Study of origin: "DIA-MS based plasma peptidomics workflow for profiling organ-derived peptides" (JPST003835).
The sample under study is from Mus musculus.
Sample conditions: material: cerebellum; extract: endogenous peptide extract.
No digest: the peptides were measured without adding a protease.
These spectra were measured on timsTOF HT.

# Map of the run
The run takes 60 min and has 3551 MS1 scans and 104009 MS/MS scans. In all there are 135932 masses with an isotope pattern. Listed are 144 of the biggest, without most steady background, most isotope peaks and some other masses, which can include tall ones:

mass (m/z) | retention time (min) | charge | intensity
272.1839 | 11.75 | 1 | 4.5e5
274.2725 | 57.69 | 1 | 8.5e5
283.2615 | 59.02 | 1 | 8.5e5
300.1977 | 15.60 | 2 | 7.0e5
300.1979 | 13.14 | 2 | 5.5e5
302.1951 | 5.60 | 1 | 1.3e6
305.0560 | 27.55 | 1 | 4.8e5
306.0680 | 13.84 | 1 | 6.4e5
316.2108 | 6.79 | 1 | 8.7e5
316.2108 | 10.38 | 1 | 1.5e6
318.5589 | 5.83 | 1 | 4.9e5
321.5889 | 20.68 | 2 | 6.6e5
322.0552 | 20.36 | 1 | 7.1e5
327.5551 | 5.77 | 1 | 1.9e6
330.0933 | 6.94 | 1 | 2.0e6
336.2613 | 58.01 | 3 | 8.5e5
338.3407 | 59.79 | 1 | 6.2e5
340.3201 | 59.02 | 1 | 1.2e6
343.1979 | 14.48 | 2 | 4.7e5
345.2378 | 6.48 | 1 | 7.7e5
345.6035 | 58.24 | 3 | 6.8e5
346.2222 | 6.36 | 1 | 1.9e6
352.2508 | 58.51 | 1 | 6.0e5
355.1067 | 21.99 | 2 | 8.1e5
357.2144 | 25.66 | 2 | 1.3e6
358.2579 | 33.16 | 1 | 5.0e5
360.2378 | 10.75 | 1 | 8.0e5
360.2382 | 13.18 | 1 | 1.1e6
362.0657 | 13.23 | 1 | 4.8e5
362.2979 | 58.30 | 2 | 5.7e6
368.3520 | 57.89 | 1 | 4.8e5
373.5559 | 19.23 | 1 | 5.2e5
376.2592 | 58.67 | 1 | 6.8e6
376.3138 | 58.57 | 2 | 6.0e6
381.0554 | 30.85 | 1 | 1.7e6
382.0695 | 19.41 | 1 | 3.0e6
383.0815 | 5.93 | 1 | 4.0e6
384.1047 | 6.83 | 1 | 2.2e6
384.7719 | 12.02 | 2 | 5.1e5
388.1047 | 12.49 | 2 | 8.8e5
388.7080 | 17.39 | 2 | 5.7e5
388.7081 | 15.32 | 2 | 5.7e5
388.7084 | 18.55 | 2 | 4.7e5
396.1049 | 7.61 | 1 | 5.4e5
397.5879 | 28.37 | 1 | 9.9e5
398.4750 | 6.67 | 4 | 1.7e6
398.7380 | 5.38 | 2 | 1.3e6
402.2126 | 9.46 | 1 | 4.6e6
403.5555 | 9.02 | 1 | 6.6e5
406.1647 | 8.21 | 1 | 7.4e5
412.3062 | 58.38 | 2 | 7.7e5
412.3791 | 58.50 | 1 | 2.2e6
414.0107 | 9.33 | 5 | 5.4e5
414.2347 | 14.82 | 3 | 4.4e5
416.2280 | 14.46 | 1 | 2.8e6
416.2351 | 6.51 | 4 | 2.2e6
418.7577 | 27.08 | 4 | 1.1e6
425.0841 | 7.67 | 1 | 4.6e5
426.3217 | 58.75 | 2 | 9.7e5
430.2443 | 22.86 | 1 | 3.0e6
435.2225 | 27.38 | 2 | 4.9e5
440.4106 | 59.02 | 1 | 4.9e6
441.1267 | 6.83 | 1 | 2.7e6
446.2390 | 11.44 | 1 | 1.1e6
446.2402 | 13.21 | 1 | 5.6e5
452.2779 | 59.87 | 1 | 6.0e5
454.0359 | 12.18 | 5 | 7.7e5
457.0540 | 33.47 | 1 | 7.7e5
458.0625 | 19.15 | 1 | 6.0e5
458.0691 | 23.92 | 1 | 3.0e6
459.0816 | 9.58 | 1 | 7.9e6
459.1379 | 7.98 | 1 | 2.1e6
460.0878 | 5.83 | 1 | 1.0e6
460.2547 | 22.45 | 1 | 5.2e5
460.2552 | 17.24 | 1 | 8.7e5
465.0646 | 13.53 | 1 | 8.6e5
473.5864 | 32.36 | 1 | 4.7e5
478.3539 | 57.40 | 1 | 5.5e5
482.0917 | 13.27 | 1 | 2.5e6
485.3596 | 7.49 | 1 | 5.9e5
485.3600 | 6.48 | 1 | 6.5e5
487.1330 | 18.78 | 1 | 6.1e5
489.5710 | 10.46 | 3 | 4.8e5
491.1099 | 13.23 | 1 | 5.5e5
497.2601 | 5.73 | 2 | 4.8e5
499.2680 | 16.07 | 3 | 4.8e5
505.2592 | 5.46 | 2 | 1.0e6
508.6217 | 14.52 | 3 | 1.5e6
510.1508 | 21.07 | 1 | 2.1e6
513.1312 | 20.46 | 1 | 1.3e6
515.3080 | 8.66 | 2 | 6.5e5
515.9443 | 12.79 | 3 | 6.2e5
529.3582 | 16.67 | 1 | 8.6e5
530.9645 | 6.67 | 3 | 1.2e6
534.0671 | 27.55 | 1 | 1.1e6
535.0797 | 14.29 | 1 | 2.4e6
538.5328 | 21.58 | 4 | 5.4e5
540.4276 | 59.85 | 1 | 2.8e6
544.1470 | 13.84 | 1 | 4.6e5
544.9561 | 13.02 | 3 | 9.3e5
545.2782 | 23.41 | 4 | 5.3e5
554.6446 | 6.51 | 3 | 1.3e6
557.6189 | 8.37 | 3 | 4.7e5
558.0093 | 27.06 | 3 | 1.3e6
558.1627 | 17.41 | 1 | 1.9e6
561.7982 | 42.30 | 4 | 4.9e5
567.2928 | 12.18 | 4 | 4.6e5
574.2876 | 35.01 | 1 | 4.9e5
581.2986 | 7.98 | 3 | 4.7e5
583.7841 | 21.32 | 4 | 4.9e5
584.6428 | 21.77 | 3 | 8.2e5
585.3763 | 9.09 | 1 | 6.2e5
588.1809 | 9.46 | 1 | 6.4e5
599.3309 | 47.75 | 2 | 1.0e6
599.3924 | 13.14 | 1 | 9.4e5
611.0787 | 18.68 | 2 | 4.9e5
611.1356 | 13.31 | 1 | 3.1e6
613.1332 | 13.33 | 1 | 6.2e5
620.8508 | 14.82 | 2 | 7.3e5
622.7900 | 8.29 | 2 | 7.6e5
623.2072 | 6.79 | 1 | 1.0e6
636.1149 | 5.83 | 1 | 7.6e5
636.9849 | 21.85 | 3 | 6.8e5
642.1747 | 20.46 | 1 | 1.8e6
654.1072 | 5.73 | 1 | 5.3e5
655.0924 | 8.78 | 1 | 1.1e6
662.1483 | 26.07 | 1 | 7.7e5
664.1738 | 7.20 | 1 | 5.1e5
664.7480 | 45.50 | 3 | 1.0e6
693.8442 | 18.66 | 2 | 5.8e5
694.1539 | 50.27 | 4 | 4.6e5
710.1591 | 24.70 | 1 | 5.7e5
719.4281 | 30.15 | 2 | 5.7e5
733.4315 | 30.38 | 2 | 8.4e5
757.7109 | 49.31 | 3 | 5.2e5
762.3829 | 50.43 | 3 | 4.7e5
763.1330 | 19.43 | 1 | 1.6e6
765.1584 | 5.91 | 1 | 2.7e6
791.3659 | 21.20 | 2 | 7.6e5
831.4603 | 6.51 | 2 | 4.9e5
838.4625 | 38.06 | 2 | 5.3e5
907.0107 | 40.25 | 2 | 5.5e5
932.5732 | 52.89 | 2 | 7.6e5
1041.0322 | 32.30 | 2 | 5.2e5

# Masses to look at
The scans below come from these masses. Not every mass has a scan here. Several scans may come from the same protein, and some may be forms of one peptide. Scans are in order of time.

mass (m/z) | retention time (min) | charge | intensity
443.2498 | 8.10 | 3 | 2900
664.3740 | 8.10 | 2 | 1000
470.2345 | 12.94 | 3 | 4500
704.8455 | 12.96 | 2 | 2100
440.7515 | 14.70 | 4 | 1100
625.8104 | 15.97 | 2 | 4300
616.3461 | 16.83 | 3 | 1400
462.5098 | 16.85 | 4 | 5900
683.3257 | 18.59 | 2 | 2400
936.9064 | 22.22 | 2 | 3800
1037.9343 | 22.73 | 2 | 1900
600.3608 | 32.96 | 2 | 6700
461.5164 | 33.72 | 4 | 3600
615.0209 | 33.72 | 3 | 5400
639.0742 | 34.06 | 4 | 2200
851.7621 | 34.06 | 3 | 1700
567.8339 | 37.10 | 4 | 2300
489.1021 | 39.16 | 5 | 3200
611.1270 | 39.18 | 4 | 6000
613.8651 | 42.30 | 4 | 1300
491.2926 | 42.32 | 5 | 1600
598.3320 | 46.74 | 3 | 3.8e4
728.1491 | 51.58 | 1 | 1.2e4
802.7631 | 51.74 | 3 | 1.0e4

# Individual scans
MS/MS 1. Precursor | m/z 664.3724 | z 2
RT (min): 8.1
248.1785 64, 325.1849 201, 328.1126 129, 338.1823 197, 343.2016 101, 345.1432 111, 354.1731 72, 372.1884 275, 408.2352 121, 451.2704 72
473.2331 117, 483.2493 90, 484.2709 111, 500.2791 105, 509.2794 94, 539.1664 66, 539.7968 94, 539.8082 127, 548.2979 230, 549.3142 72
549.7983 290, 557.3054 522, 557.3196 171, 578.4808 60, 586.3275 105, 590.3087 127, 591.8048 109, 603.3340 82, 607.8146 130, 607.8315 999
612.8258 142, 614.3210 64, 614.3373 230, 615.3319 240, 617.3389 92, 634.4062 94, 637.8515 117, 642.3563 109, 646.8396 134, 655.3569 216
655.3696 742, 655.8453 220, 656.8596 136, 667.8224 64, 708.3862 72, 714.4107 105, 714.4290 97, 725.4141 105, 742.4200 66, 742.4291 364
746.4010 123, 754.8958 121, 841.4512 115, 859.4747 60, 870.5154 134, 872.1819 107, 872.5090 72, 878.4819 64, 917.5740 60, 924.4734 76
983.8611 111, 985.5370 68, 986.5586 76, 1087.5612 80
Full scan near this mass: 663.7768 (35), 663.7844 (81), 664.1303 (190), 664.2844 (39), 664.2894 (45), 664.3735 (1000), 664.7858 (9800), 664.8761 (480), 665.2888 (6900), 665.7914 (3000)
Annotated peaks:
  338.18 y2 +YR
  451.27 y3 +L
  614.34 y4 +Y
  742.43 y5 +K
  870.52 y6 +K
  985.54 y7 +D
  557.31 y8++ +Q
  607.83 y9++ +T
  343.20 b3 +LTQ
  586.33 b5 +DK
  714.41 b6 +K
  484.27 y7-H2O++
  548.30 y8-H2O++
  325.18 b3-H2O
  859.47 b7-H2O
  655.37 precursor-H2O++
  345.14 internal TQD
  372.19 internal QDK
  473.23 internal TQDK
Call: LTQDKKYLYR
P(correct): 99%
Lower-ranked matches: none
Protein: LanC-like protein 2 (Lancl2, Q9JJK2)

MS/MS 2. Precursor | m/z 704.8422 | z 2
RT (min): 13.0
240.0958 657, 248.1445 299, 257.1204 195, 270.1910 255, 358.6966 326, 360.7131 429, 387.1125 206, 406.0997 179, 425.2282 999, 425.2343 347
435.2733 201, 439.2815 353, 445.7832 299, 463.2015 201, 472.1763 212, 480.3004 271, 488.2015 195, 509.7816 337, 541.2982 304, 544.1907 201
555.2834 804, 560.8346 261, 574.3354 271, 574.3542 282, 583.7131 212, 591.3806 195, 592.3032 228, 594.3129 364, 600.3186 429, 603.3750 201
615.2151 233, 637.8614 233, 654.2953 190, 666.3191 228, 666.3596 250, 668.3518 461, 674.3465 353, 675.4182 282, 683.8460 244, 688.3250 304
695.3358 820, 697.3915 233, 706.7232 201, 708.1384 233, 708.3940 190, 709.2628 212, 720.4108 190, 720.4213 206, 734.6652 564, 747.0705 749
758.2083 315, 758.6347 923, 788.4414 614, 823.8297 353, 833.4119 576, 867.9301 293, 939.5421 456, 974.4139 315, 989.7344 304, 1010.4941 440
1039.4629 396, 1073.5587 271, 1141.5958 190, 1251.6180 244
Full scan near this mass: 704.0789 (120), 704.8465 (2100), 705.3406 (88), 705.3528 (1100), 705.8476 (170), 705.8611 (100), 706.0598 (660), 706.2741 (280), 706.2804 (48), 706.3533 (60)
Annotated peaks:
  435.27 y3 +FLR
  591.38 y4 +R
  720.41 y5 +E
  425.23 y6++ +E
  257.12 b3 +GAQ
  974.41 b9
  270.19 y2-H2O
  574.35 y4-NH3
  240.10 b3-NH3
Call: GAQTSDEERFLR
P(correct): 90%
Lower-ranked matches: none
Protein: SRA stem-loop-interacting RNA-binding protein, mitochondrial (Slirp, Q9D8T7)

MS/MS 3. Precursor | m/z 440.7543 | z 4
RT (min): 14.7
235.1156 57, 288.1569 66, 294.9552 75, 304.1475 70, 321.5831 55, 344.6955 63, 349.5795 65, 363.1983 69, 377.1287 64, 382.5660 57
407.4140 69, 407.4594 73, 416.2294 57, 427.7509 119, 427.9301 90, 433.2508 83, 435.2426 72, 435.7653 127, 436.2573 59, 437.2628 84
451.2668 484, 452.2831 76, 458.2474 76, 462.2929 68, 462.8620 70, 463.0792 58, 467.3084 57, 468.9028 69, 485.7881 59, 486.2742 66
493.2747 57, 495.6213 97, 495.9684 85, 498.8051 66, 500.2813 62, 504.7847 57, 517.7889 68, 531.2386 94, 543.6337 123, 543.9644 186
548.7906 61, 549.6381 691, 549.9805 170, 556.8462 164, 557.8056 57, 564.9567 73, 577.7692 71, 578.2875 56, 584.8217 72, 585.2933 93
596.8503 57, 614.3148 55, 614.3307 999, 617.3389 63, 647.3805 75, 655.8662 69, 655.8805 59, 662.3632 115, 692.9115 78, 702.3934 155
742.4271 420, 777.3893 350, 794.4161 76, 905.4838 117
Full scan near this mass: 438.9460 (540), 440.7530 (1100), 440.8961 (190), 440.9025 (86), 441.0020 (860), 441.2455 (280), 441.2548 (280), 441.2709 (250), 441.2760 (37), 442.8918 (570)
Compared with scan 1, this peptide measures about 432.26 Da heavier. The peaks in common include scan 1's y3, y4 and y5.
Annotated peaks:
  451.27 y3 +LYR
  614.33 y4 +Y
  742.43 y5 +K
  435.77 y6++ +K
  493.27 y7++ +D
  549.64 y12+++
  433.25 b3 +LYR
  647.38 b5 +LT
  363.20 y5-NH3++
  548.79 y8-NH3++
  655.87 y10-NH3++
  416.23 b3-NH3
  436.26 precursor-H2O++++
  500.28 internal QDKK
Call: LYRLTQDKKYLYR
P(correct): 99%
Lower-ranked matches: none
Protein: LanC-like protein 2 (Lancl2, Q9JJK2)

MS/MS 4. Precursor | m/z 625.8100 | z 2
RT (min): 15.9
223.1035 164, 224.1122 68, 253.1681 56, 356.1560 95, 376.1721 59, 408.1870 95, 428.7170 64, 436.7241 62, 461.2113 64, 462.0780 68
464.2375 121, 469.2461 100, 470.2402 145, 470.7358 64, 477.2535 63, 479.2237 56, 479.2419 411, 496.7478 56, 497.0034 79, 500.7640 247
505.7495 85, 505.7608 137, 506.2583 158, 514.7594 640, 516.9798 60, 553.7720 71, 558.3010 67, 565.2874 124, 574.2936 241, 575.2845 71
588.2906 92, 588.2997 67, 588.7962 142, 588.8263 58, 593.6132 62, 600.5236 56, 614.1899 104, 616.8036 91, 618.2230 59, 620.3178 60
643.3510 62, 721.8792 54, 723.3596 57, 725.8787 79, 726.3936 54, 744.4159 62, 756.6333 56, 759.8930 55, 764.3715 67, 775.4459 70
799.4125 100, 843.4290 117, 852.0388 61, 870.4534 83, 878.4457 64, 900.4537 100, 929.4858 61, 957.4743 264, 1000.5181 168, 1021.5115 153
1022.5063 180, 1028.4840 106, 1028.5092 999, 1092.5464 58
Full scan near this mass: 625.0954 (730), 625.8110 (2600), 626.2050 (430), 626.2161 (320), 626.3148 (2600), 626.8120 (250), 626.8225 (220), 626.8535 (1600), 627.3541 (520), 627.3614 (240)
Annotated peaks:
  408.19 y5
  479.22 y6 +A
  764.37 y8 +RE
  1021.51 y11 +GSI
  1092.55 y12 +A
  575.28 y13++ +G
  643.35 b7
  843.43 b9 +EA
  900.45 b10 +G
  957.47 b11 +G
  479.24 b11++
  1028.51 b12 +A
  514.76 b12++
  588.29 b13++ +F
  356.16 b5-H2O
  470.24 b11-H2O++
  505.75 b12-H2O++
  1000.52 a12
  616.80 precursor-H2O++
  1022.51 y11 isotope
Call: TGAGSIREAGGAFG
P(correct): 99%
Lower-ranked matches: none
Protein: ATPase inhibitor, mitochondrial (Atp5if1, O35143)

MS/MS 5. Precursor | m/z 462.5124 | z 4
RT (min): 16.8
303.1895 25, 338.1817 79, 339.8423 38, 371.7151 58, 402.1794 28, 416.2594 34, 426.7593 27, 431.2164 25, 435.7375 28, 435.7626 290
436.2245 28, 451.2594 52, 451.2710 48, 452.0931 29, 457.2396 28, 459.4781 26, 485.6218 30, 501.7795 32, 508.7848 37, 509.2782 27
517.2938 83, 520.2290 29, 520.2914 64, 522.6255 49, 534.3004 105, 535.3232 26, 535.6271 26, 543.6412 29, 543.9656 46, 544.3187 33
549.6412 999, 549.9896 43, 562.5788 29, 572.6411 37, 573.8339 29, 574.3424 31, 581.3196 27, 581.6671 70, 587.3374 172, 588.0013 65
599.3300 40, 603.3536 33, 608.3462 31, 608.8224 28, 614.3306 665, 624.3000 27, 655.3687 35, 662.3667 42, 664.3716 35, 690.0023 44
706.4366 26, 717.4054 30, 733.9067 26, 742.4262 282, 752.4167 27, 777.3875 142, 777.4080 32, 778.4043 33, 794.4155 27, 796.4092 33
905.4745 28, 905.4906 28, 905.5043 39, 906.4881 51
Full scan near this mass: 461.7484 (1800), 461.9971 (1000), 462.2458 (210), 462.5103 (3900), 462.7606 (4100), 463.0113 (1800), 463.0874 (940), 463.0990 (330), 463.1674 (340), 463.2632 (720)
Relative to scan 3, this peptide measures about 87.03 Da heavier. Recurring here: scan 3's y3, y4, y5, y6++ and y12+++. Shifted by that mass: that scan's b3 to 520.29 (b4 here).
Annotated peaks:
  338.18 y2 +YR
  451.27 y3 +L
  614.33 y4 +Y
  742.43 y5 +K
  371.72 y5++
  435.76 y6++ +K
  664.37 y10++
  549.64 y12+++ +YR
  587.34 y13+++ +L
  520.29 b4
  655.37 y10-H2O++
  733.91 y11-NH3++
  717.41 b6-NH3
  608.35 b10-H2O++
  534.30 internal YRLT
Call: SLYRLTQDKKYLYR
P(correct): 99%
Lower-ranked matches: none
Protein: LanC-like protein 2 (Lancl2, Q9JJK2)

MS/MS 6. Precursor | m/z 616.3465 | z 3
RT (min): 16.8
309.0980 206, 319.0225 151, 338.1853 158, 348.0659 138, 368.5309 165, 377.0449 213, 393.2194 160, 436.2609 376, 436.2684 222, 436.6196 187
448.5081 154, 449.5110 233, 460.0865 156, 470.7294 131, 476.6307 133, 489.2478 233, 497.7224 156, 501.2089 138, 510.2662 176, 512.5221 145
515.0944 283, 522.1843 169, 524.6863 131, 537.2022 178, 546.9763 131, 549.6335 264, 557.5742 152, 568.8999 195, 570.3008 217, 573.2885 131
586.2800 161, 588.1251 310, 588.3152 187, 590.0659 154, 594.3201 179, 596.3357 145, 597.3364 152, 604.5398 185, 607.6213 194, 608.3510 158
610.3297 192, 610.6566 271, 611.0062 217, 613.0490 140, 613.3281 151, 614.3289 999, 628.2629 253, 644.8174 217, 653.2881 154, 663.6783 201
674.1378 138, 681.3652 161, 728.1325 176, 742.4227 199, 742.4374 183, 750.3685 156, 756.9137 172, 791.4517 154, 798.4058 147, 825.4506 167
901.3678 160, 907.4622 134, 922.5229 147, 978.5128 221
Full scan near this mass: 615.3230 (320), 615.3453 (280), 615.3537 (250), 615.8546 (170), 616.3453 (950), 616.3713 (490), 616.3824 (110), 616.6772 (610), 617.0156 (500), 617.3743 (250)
Same neutral mass as scan 5, at another charge and at about the same time. Shared peaks include scan 5's y2, y4 and y5.
Annotated peaks:
  338.19 y2 +YR
  614.33 y4 +YL
  742.42 y5 +K
  489.25 b8++
  608.35 b10-H2O++
  610.33 precursor-H2O+++
  610.66 precursor-NH3+++
Call: SLYRLTQDKKYLYR
P(correct): 90%
Lower-ranked matches: none
Protein: LanC-like protein 2 (Lancl2, Q9JJK2)

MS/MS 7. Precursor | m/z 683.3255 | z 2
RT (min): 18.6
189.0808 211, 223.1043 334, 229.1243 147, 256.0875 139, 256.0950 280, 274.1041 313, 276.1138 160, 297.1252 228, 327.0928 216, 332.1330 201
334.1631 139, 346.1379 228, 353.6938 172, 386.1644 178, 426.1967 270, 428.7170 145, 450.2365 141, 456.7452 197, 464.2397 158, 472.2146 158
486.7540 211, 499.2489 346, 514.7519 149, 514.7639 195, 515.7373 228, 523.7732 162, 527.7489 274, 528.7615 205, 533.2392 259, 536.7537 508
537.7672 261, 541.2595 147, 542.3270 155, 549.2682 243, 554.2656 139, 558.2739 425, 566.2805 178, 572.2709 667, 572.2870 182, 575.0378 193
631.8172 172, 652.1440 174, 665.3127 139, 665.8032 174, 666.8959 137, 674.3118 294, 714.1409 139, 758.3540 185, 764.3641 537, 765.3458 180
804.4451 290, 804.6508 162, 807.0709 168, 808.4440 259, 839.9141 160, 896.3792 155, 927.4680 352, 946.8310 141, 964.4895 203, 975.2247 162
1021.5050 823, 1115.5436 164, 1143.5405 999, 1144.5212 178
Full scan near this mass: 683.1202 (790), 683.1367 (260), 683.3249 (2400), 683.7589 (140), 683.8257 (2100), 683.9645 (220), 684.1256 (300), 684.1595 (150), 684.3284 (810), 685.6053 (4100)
Against scan 4, this peptide measures about 115.03 Da heavier. The peaks in common include that scan's y8 and y11. Moved by the same mass, divided by the ion's charge: scan 4's b11++ to 536.75 (b12++ here), b12 to 1143.54 (b13 here), b12++ to 572.27 (b13++ here).
Annotated peaks:
  223.10 y2 +FG
  764.36 y8
  964.49 y10 +SI
  1021.51 y11 +G
  274.10 b3 +DTG
  536.75 b12++
  1143.54 b13 +A
  572.27 b13++
  537.77 y12-H2O++
  566.28 y13-H2O++
  256.10 b3-H2O
  527.75 b12-H2O++
  1115.54 a13
  674.31 precursor-H2O++
Call: DTGAGSIREAGGAFG
P(correct): 90%
Lower-ranked matches: none
Protein: ATPase inhibitor, mitochondrial (Atp5if1, O35143)

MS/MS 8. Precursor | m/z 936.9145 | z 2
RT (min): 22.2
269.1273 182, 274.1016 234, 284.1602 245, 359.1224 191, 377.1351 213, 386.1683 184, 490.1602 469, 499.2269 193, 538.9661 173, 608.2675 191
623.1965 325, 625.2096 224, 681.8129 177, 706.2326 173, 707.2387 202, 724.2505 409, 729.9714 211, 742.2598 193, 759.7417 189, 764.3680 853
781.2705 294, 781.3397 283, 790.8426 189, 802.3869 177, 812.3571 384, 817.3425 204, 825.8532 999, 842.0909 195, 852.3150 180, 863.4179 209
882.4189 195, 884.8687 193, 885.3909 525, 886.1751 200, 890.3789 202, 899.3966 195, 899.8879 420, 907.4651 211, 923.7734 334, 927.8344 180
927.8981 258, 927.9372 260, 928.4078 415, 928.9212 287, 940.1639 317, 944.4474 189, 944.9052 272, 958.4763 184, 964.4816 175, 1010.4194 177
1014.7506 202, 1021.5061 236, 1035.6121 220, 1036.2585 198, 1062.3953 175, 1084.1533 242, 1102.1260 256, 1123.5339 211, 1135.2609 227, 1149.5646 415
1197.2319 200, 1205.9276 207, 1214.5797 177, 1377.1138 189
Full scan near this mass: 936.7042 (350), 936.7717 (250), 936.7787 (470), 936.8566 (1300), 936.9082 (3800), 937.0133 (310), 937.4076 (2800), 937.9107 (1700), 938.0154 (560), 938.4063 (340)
Relative to scan 7, this peptide measures about 507.18 Da heavier. The peaks in common include that scan's y8, y10 and y11. Shifted by that mass, divided by the ion's charge: scan 7's b3 to 781.27 (b8 here), b13++ to 825.85 (b18++ here).
Annotated peaks:
  608.27 y7
  764.37 y8 +R
  964.48 y10 +SI
  1021.51 y11 +G
  1149.56 y13 +GA
  377.14 b4
  623.20 b6 +MD
  724.25 b7 +T
  781.27 b8 +G
  852.32 b9 +A
  825.85 b18++
  899.40 b19++ +F
  884.87 y19-NH3++
  359.12 b4-H2O
  490.16 b5-H2O
  706.23 b7-H2O
  781.34 b17-H2O++
  817.34 b18-NH3++
  890.38 b19-H2O++
  927.90 precursor-H2O++
  274.10 internal DTG
  928.41 precursor-H2O++ isotope
Call: SSDSMDTGAGSIREAGGAFG
P(correct): 90%
Lower-ranked matches: none
Protein: ATPase inhibitor, mitochondrial (Atp5if1, O35143)

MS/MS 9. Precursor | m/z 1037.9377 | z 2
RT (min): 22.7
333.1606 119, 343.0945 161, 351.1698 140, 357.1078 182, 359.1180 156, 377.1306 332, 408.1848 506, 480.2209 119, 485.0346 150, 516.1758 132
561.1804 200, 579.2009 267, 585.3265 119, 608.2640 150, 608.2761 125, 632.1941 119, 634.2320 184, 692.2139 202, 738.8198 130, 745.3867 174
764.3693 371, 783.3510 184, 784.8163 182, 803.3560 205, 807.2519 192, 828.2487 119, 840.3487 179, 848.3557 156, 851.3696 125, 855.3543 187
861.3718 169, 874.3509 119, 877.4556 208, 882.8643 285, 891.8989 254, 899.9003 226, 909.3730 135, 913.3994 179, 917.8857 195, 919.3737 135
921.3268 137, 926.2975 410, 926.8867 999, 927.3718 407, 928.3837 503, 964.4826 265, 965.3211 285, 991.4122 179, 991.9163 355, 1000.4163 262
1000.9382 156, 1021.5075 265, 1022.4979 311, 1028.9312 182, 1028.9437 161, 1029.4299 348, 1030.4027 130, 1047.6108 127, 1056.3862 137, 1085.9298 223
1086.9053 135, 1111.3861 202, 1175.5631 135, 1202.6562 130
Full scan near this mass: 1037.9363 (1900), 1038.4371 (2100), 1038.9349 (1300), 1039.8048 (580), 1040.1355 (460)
Against scan 8, the neutral mass is about 202.05 Da heavier. Recurring here: scan 8's y7, y8, y10 and y11. Moved by the same mass, divided by the ion's charge: scan 8's b7 to 926.30 (b9 here), b18++ to 926.89 (b20++ here), b19++ to 1000.42 (b21++ here).
Annotated peaks:
  351.17 y4
  408.18 y5 +G
  608.26 y7 +EA
  764.37 y8 +R
  877.46 y9 +I
  964.48 y10 +S
  1021.51 y11 +G
  377.13 b4
  926.30 b9
  1111.39 b12 +GAG
  926.89 b20++
  1000.42 b21++ +F
  783.35 y17-H2O++
  928.38 y20-NH3++
  359.12 b4-H2O
  561.18 b6-H2O
  692.21 b7-H2O
  807.25 b8-H2O
  965.32 b10-H2O
  882.86 b19-NH3++
  917.89 b20-H2O++
  991.41 b21-H2O++
  991.92 b21-NH3++
  1028.93 precursor-H2O++
  1029.43 precursor-NH3++
Call: SDSSDSMDTGAGSIREAGGAFG
P(correct): 99%
Lower-ranked matches: none
Protein: ATPase inhibitor, mitochondrial (Atp5if1, O35143)

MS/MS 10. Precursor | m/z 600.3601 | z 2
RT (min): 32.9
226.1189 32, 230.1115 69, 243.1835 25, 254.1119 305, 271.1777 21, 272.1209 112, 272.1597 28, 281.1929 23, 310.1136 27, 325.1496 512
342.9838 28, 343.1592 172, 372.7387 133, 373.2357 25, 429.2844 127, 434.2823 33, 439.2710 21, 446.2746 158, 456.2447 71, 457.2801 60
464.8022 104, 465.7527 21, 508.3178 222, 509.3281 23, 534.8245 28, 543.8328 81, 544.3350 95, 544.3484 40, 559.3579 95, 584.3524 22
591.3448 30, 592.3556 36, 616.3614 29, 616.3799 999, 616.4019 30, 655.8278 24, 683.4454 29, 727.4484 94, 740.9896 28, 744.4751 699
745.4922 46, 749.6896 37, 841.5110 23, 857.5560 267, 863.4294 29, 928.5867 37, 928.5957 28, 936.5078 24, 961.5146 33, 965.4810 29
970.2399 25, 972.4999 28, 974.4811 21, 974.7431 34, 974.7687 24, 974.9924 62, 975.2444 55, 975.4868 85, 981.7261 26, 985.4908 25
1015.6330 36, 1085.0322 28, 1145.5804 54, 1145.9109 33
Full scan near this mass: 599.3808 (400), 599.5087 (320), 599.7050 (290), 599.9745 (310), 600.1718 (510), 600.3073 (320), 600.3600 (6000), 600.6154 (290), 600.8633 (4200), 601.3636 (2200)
Annotated peaks:
  446.27 y4
  559.36 y5 +L
  616.38 y6 +G
  744.48 y7 +K
  372.74 y7++
  857.56 y8 +I
  429.28 y8++
  928.60 y9 +A
  464.80 y9++
  1015.63 y10 +S
  508.32 y10++
  543.83 y11++ +A
  272.12 b3 +[+42.0106]-AAS
  343.16 b4 +A
  456.24 b5 +I
  271.18 y2-NH3
  727.45 y7-NH3
  534.82 y11-H2O++
  254.11 b3-H2O
  325.15 b4-H2O
  591.34 precursor-H2O++
  272.16 internal SAI
  544.34 y11++ isotope
Call: [+42.0106]-AASAIKGLSALR
P(correct): 99%
Lower-ranked matches: none
Protein: SRA stem-loop-interacting RNA-binding protein, mitochondrial (Slirp, Q9D8T7)

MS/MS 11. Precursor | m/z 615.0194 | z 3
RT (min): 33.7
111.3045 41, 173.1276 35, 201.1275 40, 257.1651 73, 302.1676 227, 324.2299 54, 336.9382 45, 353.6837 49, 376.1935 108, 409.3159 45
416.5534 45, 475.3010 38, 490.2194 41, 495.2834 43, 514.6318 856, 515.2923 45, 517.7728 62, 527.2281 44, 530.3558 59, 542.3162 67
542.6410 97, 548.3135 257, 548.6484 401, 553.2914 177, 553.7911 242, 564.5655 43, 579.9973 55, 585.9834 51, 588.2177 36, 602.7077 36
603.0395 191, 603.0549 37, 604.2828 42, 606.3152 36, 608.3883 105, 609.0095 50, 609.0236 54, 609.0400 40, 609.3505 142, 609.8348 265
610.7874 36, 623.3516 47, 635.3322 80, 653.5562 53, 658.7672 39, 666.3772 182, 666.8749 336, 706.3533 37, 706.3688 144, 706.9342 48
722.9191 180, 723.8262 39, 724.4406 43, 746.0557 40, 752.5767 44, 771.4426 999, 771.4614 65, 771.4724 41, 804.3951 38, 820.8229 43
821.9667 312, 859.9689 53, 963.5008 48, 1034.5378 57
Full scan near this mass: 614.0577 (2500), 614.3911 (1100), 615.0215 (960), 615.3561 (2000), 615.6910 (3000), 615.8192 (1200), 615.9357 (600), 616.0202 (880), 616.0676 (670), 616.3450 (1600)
Annotated peaks:
  376.19 y3 +SNR
  635.33 y5 +MK
  706.37 y6 +A
  353.68 y6++
  963.50 y8 +KE
  1034.54 y9 +A
  517.77 y9++
  553.29 y10++ +A
  609.83 y11++ +L
  666.38 y12++ +I
  722.92 y13++ +L
  771.44 y14++ +P
  514.63 y14+++
  821.97 y15++ +T
  548.31 y15+++
  302.17 b3 +SLT
  173.13 a2
  609.02 precursor-H2O+++
  609.35 precursor-NH3+++
  324.23 internal PLI
  548.65 y15+++ isotope
  553.79 y10++ isotope
Call: SLTPLILAAKEAMKSNR
P(correct): 99%
Lower-ranked matches: none
Protein: Serine/threonine-protein kinase PAK 2 (Pak2, Q8CIN4)

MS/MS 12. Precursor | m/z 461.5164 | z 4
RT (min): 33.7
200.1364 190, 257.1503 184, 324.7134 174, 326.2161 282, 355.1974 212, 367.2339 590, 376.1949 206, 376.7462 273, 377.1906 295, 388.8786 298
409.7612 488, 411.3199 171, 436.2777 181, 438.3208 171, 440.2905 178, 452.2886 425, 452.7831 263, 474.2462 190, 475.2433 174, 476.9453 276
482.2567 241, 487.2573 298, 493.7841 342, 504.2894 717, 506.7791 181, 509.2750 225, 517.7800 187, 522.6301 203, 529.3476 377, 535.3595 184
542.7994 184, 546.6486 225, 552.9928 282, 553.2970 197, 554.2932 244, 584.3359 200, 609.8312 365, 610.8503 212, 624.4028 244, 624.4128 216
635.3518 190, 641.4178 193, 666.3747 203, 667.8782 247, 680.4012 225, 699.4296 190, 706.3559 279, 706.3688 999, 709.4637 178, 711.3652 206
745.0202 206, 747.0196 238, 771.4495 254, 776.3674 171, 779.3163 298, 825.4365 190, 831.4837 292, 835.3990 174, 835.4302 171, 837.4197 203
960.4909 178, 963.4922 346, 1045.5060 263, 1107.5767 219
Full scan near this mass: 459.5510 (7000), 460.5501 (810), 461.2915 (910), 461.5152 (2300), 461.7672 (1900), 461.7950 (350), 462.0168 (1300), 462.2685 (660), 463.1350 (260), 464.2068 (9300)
The same neutral mass as scan 11, at another charge and at about the same time. Recurring here: that scan's y3, y6, y8, y9++, y10++, y11++, y12++ and y14++.
Annotated peaks:
  376.19 y3 +SNR
  504.29 y4 +K
  706.37 y6 +AM
  835.40 y7 +E
  963.49 y8 +K
  482.26 y8++
  517.78 y9++ +A
  553.30 y10++ +A
  609.83 y11++ +L
  666.37 y12++ +I
  771.45 y14++ +PL
  487.26 y4-NH3
Call: SLTPLILAAKEAMKSNR
P(correct): 99%
Lower-ranked matches: none
Protein: Serine/threonine-protein kinase PAK 2 (Pak2, Q8CIN4)

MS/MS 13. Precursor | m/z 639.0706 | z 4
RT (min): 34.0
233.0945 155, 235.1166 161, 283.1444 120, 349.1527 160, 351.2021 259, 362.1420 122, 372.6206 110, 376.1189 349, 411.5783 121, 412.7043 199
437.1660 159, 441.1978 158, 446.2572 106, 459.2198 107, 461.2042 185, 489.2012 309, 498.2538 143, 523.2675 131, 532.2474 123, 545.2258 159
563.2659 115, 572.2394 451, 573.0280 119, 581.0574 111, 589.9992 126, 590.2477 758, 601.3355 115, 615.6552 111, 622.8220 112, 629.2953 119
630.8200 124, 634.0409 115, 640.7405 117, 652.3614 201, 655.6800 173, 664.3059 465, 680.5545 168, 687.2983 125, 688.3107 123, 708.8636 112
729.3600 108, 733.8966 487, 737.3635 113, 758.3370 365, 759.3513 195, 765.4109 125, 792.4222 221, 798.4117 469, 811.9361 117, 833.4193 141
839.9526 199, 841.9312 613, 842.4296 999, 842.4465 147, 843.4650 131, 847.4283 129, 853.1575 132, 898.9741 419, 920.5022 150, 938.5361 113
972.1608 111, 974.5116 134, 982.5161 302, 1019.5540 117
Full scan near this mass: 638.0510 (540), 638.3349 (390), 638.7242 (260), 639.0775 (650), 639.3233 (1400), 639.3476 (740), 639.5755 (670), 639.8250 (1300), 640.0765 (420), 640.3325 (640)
Annotated peaks:
  664.31 y5
  920.50 y7 +KK
  1019.55 y8 +V
  652.36 y11++ +GIN
  733.90 y12++ +Y
  798.41 y13++ +E
  841.93 y14++ +S
  982.52 y17++ +PAL
  376.12 b3 +MED
  489.20 b4 +L
  590.25 b5 +T
  687.30 b6 +P
  758.34 b7 +A
  833.42 y14-NH3++
  572.24 b5-H2O
  233.09 a2
  461.20 a4
  235.12 internal PH
  437.17 internal SEYG
  498.25 internal PALSE
  842.43 y14++ isotope
Call: MEDLTPALSEYGINVKKPHYFT
P(correct): 99%
Lower-ranked matches: none
Protein: Transcription initiation factor TFIID subunit 10 (Taf10, Q8K0H5)

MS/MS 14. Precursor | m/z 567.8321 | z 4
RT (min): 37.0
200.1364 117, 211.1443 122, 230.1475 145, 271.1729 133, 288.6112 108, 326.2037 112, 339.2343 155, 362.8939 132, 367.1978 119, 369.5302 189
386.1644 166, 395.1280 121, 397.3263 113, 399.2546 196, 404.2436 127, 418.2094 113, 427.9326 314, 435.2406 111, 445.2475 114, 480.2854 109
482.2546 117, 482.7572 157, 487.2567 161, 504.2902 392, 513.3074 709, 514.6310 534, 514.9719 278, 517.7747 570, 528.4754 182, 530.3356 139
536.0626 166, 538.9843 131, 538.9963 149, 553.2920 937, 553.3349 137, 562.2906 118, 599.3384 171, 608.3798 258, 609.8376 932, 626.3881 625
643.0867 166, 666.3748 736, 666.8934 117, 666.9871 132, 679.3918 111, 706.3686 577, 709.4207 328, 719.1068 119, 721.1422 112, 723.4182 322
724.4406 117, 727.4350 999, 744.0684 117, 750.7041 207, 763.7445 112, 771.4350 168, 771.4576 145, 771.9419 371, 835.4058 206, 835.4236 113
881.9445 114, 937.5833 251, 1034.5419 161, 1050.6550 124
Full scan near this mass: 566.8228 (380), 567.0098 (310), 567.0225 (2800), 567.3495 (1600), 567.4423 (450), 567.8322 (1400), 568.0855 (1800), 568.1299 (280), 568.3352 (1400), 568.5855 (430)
Compared with scan 12, this peptide measures about 425.26 Da heavier. Shared peaks include scan 12's y6, y7, y8++, y9++, y10++, y11++, y12++ and y14++.
Annotated peaks:
  504.29 y4
  706.37 y6 +AM
  835.41 y7 +E
  418.21 y7++
  482.25 y8++ +K
  1034.54 y9 +A
  517.77 y9++
  553.29 y10++ +A
  609.84 y11++ +L
  666.37 y12++ +I
  771.44 y14++ +PL
  514.63 y14+++
  339.23 b3 +KPL
  513.31 b5 +SS
  626.39 b6 +L
  727.44 b7 +T
  937.58 b9 +PL
  1050.66 b10 +I
  487.26 y4-NH3
  608.38 b6-H2O
  709.42 b7-H2O
  211.14 internal PL
  599.34 internal PLSSLT
Call: KPLSSLTPLILAAKEAMKSNR
P(correct): 99%
Lower-ranked matches: none
Protein: Serine/threonine-protein kinase PAK 2 (Pak2, Q8CIN4)

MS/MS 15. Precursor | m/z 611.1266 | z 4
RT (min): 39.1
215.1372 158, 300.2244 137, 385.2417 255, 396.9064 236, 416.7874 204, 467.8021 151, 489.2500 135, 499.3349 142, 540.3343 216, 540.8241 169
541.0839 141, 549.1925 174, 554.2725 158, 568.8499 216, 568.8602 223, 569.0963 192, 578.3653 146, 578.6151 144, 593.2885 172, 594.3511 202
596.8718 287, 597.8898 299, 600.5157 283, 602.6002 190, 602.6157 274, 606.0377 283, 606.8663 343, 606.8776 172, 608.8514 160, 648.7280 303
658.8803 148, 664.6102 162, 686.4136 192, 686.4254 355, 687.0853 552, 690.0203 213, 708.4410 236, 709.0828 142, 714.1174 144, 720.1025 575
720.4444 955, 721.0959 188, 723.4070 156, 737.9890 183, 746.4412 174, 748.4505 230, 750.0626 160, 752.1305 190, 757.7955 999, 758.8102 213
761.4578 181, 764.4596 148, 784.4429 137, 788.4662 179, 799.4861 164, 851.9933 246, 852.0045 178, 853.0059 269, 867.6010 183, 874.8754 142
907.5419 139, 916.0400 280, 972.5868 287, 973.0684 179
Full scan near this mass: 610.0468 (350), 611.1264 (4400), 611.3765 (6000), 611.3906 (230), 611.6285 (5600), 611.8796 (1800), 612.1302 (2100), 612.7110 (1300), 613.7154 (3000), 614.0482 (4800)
Annotated peaks:
  594.35 y9++
  851.99 y13++
  916.04 y14++ +K
  972.59 y15++ +L
  648.73 y15+++
  686.43 y16+++ +I
  720.10 y17+++ +T
  757.80 y18+++ +L
  596.87 y19++++ +L
  385.24 b4
  867.60 b8
  606.87 precursor-NH3++++
Call: GLLTILKKMKQKERELRLLM
P(correct): 90%
Lower-ranked matches: none
Protein: ADP-ribosylation factor-like protein 2 (Arl2, Q9D0J4)

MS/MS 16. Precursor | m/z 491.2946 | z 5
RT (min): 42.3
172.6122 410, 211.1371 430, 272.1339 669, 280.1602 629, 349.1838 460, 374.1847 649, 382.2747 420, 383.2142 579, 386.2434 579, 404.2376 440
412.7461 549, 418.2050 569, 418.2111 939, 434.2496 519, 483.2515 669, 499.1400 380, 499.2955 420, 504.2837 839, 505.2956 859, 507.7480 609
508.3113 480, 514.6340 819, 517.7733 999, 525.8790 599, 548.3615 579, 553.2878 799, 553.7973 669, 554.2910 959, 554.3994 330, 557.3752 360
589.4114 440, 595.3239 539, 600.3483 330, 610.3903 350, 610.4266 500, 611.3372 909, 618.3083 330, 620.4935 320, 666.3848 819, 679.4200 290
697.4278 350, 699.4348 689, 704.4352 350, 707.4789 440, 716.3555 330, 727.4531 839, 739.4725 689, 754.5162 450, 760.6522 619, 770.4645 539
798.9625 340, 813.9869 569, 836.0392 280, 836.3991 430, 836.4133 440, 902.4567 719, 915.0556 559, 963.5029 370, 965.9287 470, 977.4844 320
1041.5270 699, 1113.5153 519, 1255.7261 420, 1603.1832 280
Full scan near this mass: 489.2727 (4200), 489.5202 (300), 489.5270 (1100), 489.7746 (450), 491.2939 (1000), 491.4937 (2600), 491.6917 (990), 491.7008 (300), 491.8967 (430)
Against scan 14, the neutral mass is about 184.14 Da heavier. The peaks in common include that scan's y4, y7++, y9++, y10++, y12++ and y14+++. Shifted by that mass: that scan's b5 to 697.43 (b7 here).
Annotated peaks:
  504.28 y4
  418.21 y7++ +EAM
  963.50 y8 +K
  517.77 y9++ +A
  553.29 y10++ +A
  666.38 y12++ +IL
  514.63 y14+++ +PL
  610.39 b6
  697.43 b7 +S
  272.13 y2-NH3
  618.31 y5-NH3
  679.42 b7-H2O
Call: LAKPLSSLTPLILAAKEAMKSNR
P(correct): 90%
Lower-ranked matches: none
Protein: Serine/threonine-protein kinase PAK 2 (Pak2, Q8CIN4)

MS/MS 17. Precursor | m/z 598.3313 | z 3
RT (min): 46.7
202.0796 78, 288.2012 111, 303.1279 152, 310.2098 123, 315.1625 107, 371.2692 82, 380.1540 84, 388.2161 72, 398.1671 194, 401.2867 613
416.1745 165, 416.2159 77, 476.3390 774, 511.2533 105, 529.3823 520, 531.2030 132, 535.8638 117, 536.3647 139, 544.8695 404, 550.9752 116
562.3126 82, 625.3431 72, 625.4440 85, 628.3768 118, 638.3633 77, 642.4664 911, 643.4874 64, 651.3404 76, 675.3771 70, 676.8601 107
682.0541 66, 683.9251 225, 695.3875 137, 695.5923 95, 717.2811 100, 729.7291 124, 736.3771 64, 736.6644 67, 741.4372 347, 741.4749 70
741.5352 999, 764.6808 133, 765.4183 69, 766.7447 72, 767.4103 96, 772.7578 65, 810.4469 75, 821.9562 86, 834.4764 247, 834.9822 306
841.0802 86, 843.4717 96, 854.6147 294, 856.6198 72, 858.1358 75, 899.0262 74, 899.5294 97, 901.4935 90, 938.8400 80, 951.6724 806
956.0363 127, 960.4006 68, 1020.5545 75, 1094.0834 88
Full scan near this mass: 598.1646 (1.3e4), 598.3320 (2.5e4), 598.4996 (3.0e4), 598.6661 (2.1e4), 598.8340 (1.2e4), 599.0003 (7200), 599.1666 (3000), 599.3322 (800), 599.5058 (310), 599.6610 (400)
Annotated peaks:
  529.38 y4
  642.47 y5 +I
  741.54 y6 +V
  371.27 y6++
  854.61 y7 +L
  767.41 b13++
  625.44 y5-NH3
Call: FCAM[+15.9949]ENQVLVIRIKI
P(correct): 90%
Lower-ranked matches: none
Protein: Dual specificity mitogen-activated protein kinase kinase 5 (Map2k5, Q9WVS7)

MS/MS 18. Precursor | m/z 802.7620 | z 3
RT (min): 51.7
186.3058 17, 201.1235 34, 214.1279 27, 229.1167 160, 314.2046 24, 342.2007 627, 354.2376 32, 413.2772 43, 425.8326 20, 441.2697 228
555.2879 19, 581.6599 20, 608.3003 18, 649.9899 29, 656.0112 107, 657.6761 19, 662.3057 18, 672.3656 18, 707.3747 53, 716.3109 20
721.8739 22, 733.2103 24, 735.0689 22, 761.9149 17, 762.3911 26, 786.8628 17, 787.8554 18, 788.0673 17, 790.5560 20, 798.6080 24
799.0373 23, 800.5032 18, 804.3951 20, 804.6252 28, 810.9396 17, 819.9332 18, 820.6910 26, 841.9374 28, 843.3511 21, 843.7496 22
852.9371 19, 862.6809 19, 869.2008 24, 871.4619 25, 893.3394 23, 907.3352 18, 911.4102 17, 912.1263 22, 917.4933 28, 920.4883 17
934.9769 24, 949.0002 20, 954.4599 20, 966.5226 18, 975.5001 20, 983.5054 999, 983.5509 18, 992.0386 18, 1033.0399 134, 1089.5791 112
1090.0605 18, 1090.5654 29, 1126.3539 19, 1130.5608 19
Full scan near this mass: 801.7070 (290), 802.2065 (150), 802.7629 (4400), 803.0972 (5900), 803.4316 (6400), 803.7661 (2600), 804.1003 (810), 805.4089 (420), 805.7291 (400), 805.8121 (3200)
Annotated peaks:
  707.37 y6
  819.93 y14++
  934.98 y16++ +ET
  983.51 y17++ +P
  1033.04 y18++ +V
  1089.58 y19++ +L
  229.12 b2 +DI
  342.20 b3 +L
  441.27 b4 +V
  841.94 b15-NH3++
  201.12 a2
  314.20 a3
  413.28 a4
  555.29 internal PETAR
Call: DILVPETARFPAFELGFLQKD
P(correct): 90%
Lower-ranked matches: none
Protein: LanC-like protein 2 (Lancl2, Q9JJK2)

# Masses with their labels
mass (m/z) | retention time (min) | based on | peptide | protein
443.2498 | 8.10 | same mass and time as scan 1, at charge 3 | LTQDKKYLYR | Lancl2
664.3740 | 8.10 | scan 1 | LTQDKKYLYR | Lancl2
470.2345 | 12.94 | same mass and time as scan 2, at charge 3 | GAQTSDEERFLR | Slirp
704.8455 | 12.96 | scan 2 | GAQTSDEERFLR | Slirp
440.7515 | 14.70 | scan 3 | LYRLTQDKKYLYR | Lancl2
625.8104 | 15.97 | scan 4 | TGAGSIREAGGAFG | Atp5if1
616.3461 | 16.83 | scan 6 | SLYRLTQDKKYLYR | Lancl2
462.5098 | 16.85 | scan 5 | SLYRLTQDKKYLYR | Lancl2
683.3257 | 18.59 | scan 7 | DTGAGSIREAGGAFG | Atp5if1
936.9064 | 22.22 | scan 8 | SSDSMDTGAGSIREAGGAFG | Atp5if1
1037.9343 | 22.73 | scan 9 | SDSSDSMDTGAGSIREAGGAFG | Atp5if1
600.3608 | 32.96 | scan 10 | [+42.0106]-AASAIKGLSALR | Slirp
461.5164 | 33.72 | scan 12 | SLTPLILAAKEAMKSNR | Pak2
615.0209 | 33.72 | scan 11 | SLTPLILAAKEAMKSNR | Pak2
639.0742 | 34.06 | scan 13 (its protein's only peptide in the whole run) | MEDLTPALSEYGINVKKPHYFT | Taf10 (rests on one peptide)
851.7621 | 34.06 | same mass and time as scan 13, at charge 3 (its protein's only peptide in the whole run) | MEDLTPALSEYGINVKKPHYFT | Taf10 (rests on one peptide)
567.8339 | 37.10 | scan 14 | KPLSSLTPLILAAKEAMKSNR | Pak2
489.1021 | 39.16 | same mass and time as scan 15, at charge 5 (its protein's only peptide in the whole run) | GLLTILKKMKQKERELRLLM | Arl2 (rests on one peptide)
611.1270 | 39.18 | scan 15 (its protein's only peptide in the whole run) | GLLTILKKMKQKERELRLLM | Arl2 (rests on one peptide)
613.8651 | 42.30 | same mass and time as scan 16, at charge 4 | LAKPLSSLTPLILAAKEAMKSNR | Pak2
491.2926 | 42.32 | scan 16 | LAKPLSSLTPLILAAKEAMKSNR | Pak2
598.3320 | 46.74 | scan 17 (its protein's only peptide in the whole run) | FCAM[+15.9949]ENQVLVIRIKI | Map2k5 (rests on one peptide)
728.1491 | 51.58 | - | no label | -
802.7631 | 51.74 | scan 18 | DILVPETARFPAFELGFLQKD | Lancl2

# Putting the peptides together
- Scans 1, 3, 5, 6 and 18: 4 peptides of LanC-like protein 2 (Lancl2, Q9JJK2). These scans cover residues 379-392 and 430-450 of its 450 residues.
- Scans 2 and 10: 2 peptides of SRA stem-loop-interacting RNA-binding protein, mitochondrial (Slirp, Q9D8T7). These scans cover residues 2-13 and 101-112 of its 112 residues.
- Scans 4, 7, 8 and 9: 4 peptides of ATPase inhibitor, mitochondrial (Atp5if1, O35143). These scans cover residues 27-48 of its 106 residues.
- Scans 11, 12, 14 and 16: 3 peptides of Serine/threonine-protein kinase PAK 2 (Pak2, Q8CIN4). These scans cover residues 502-524 of its 524 residues.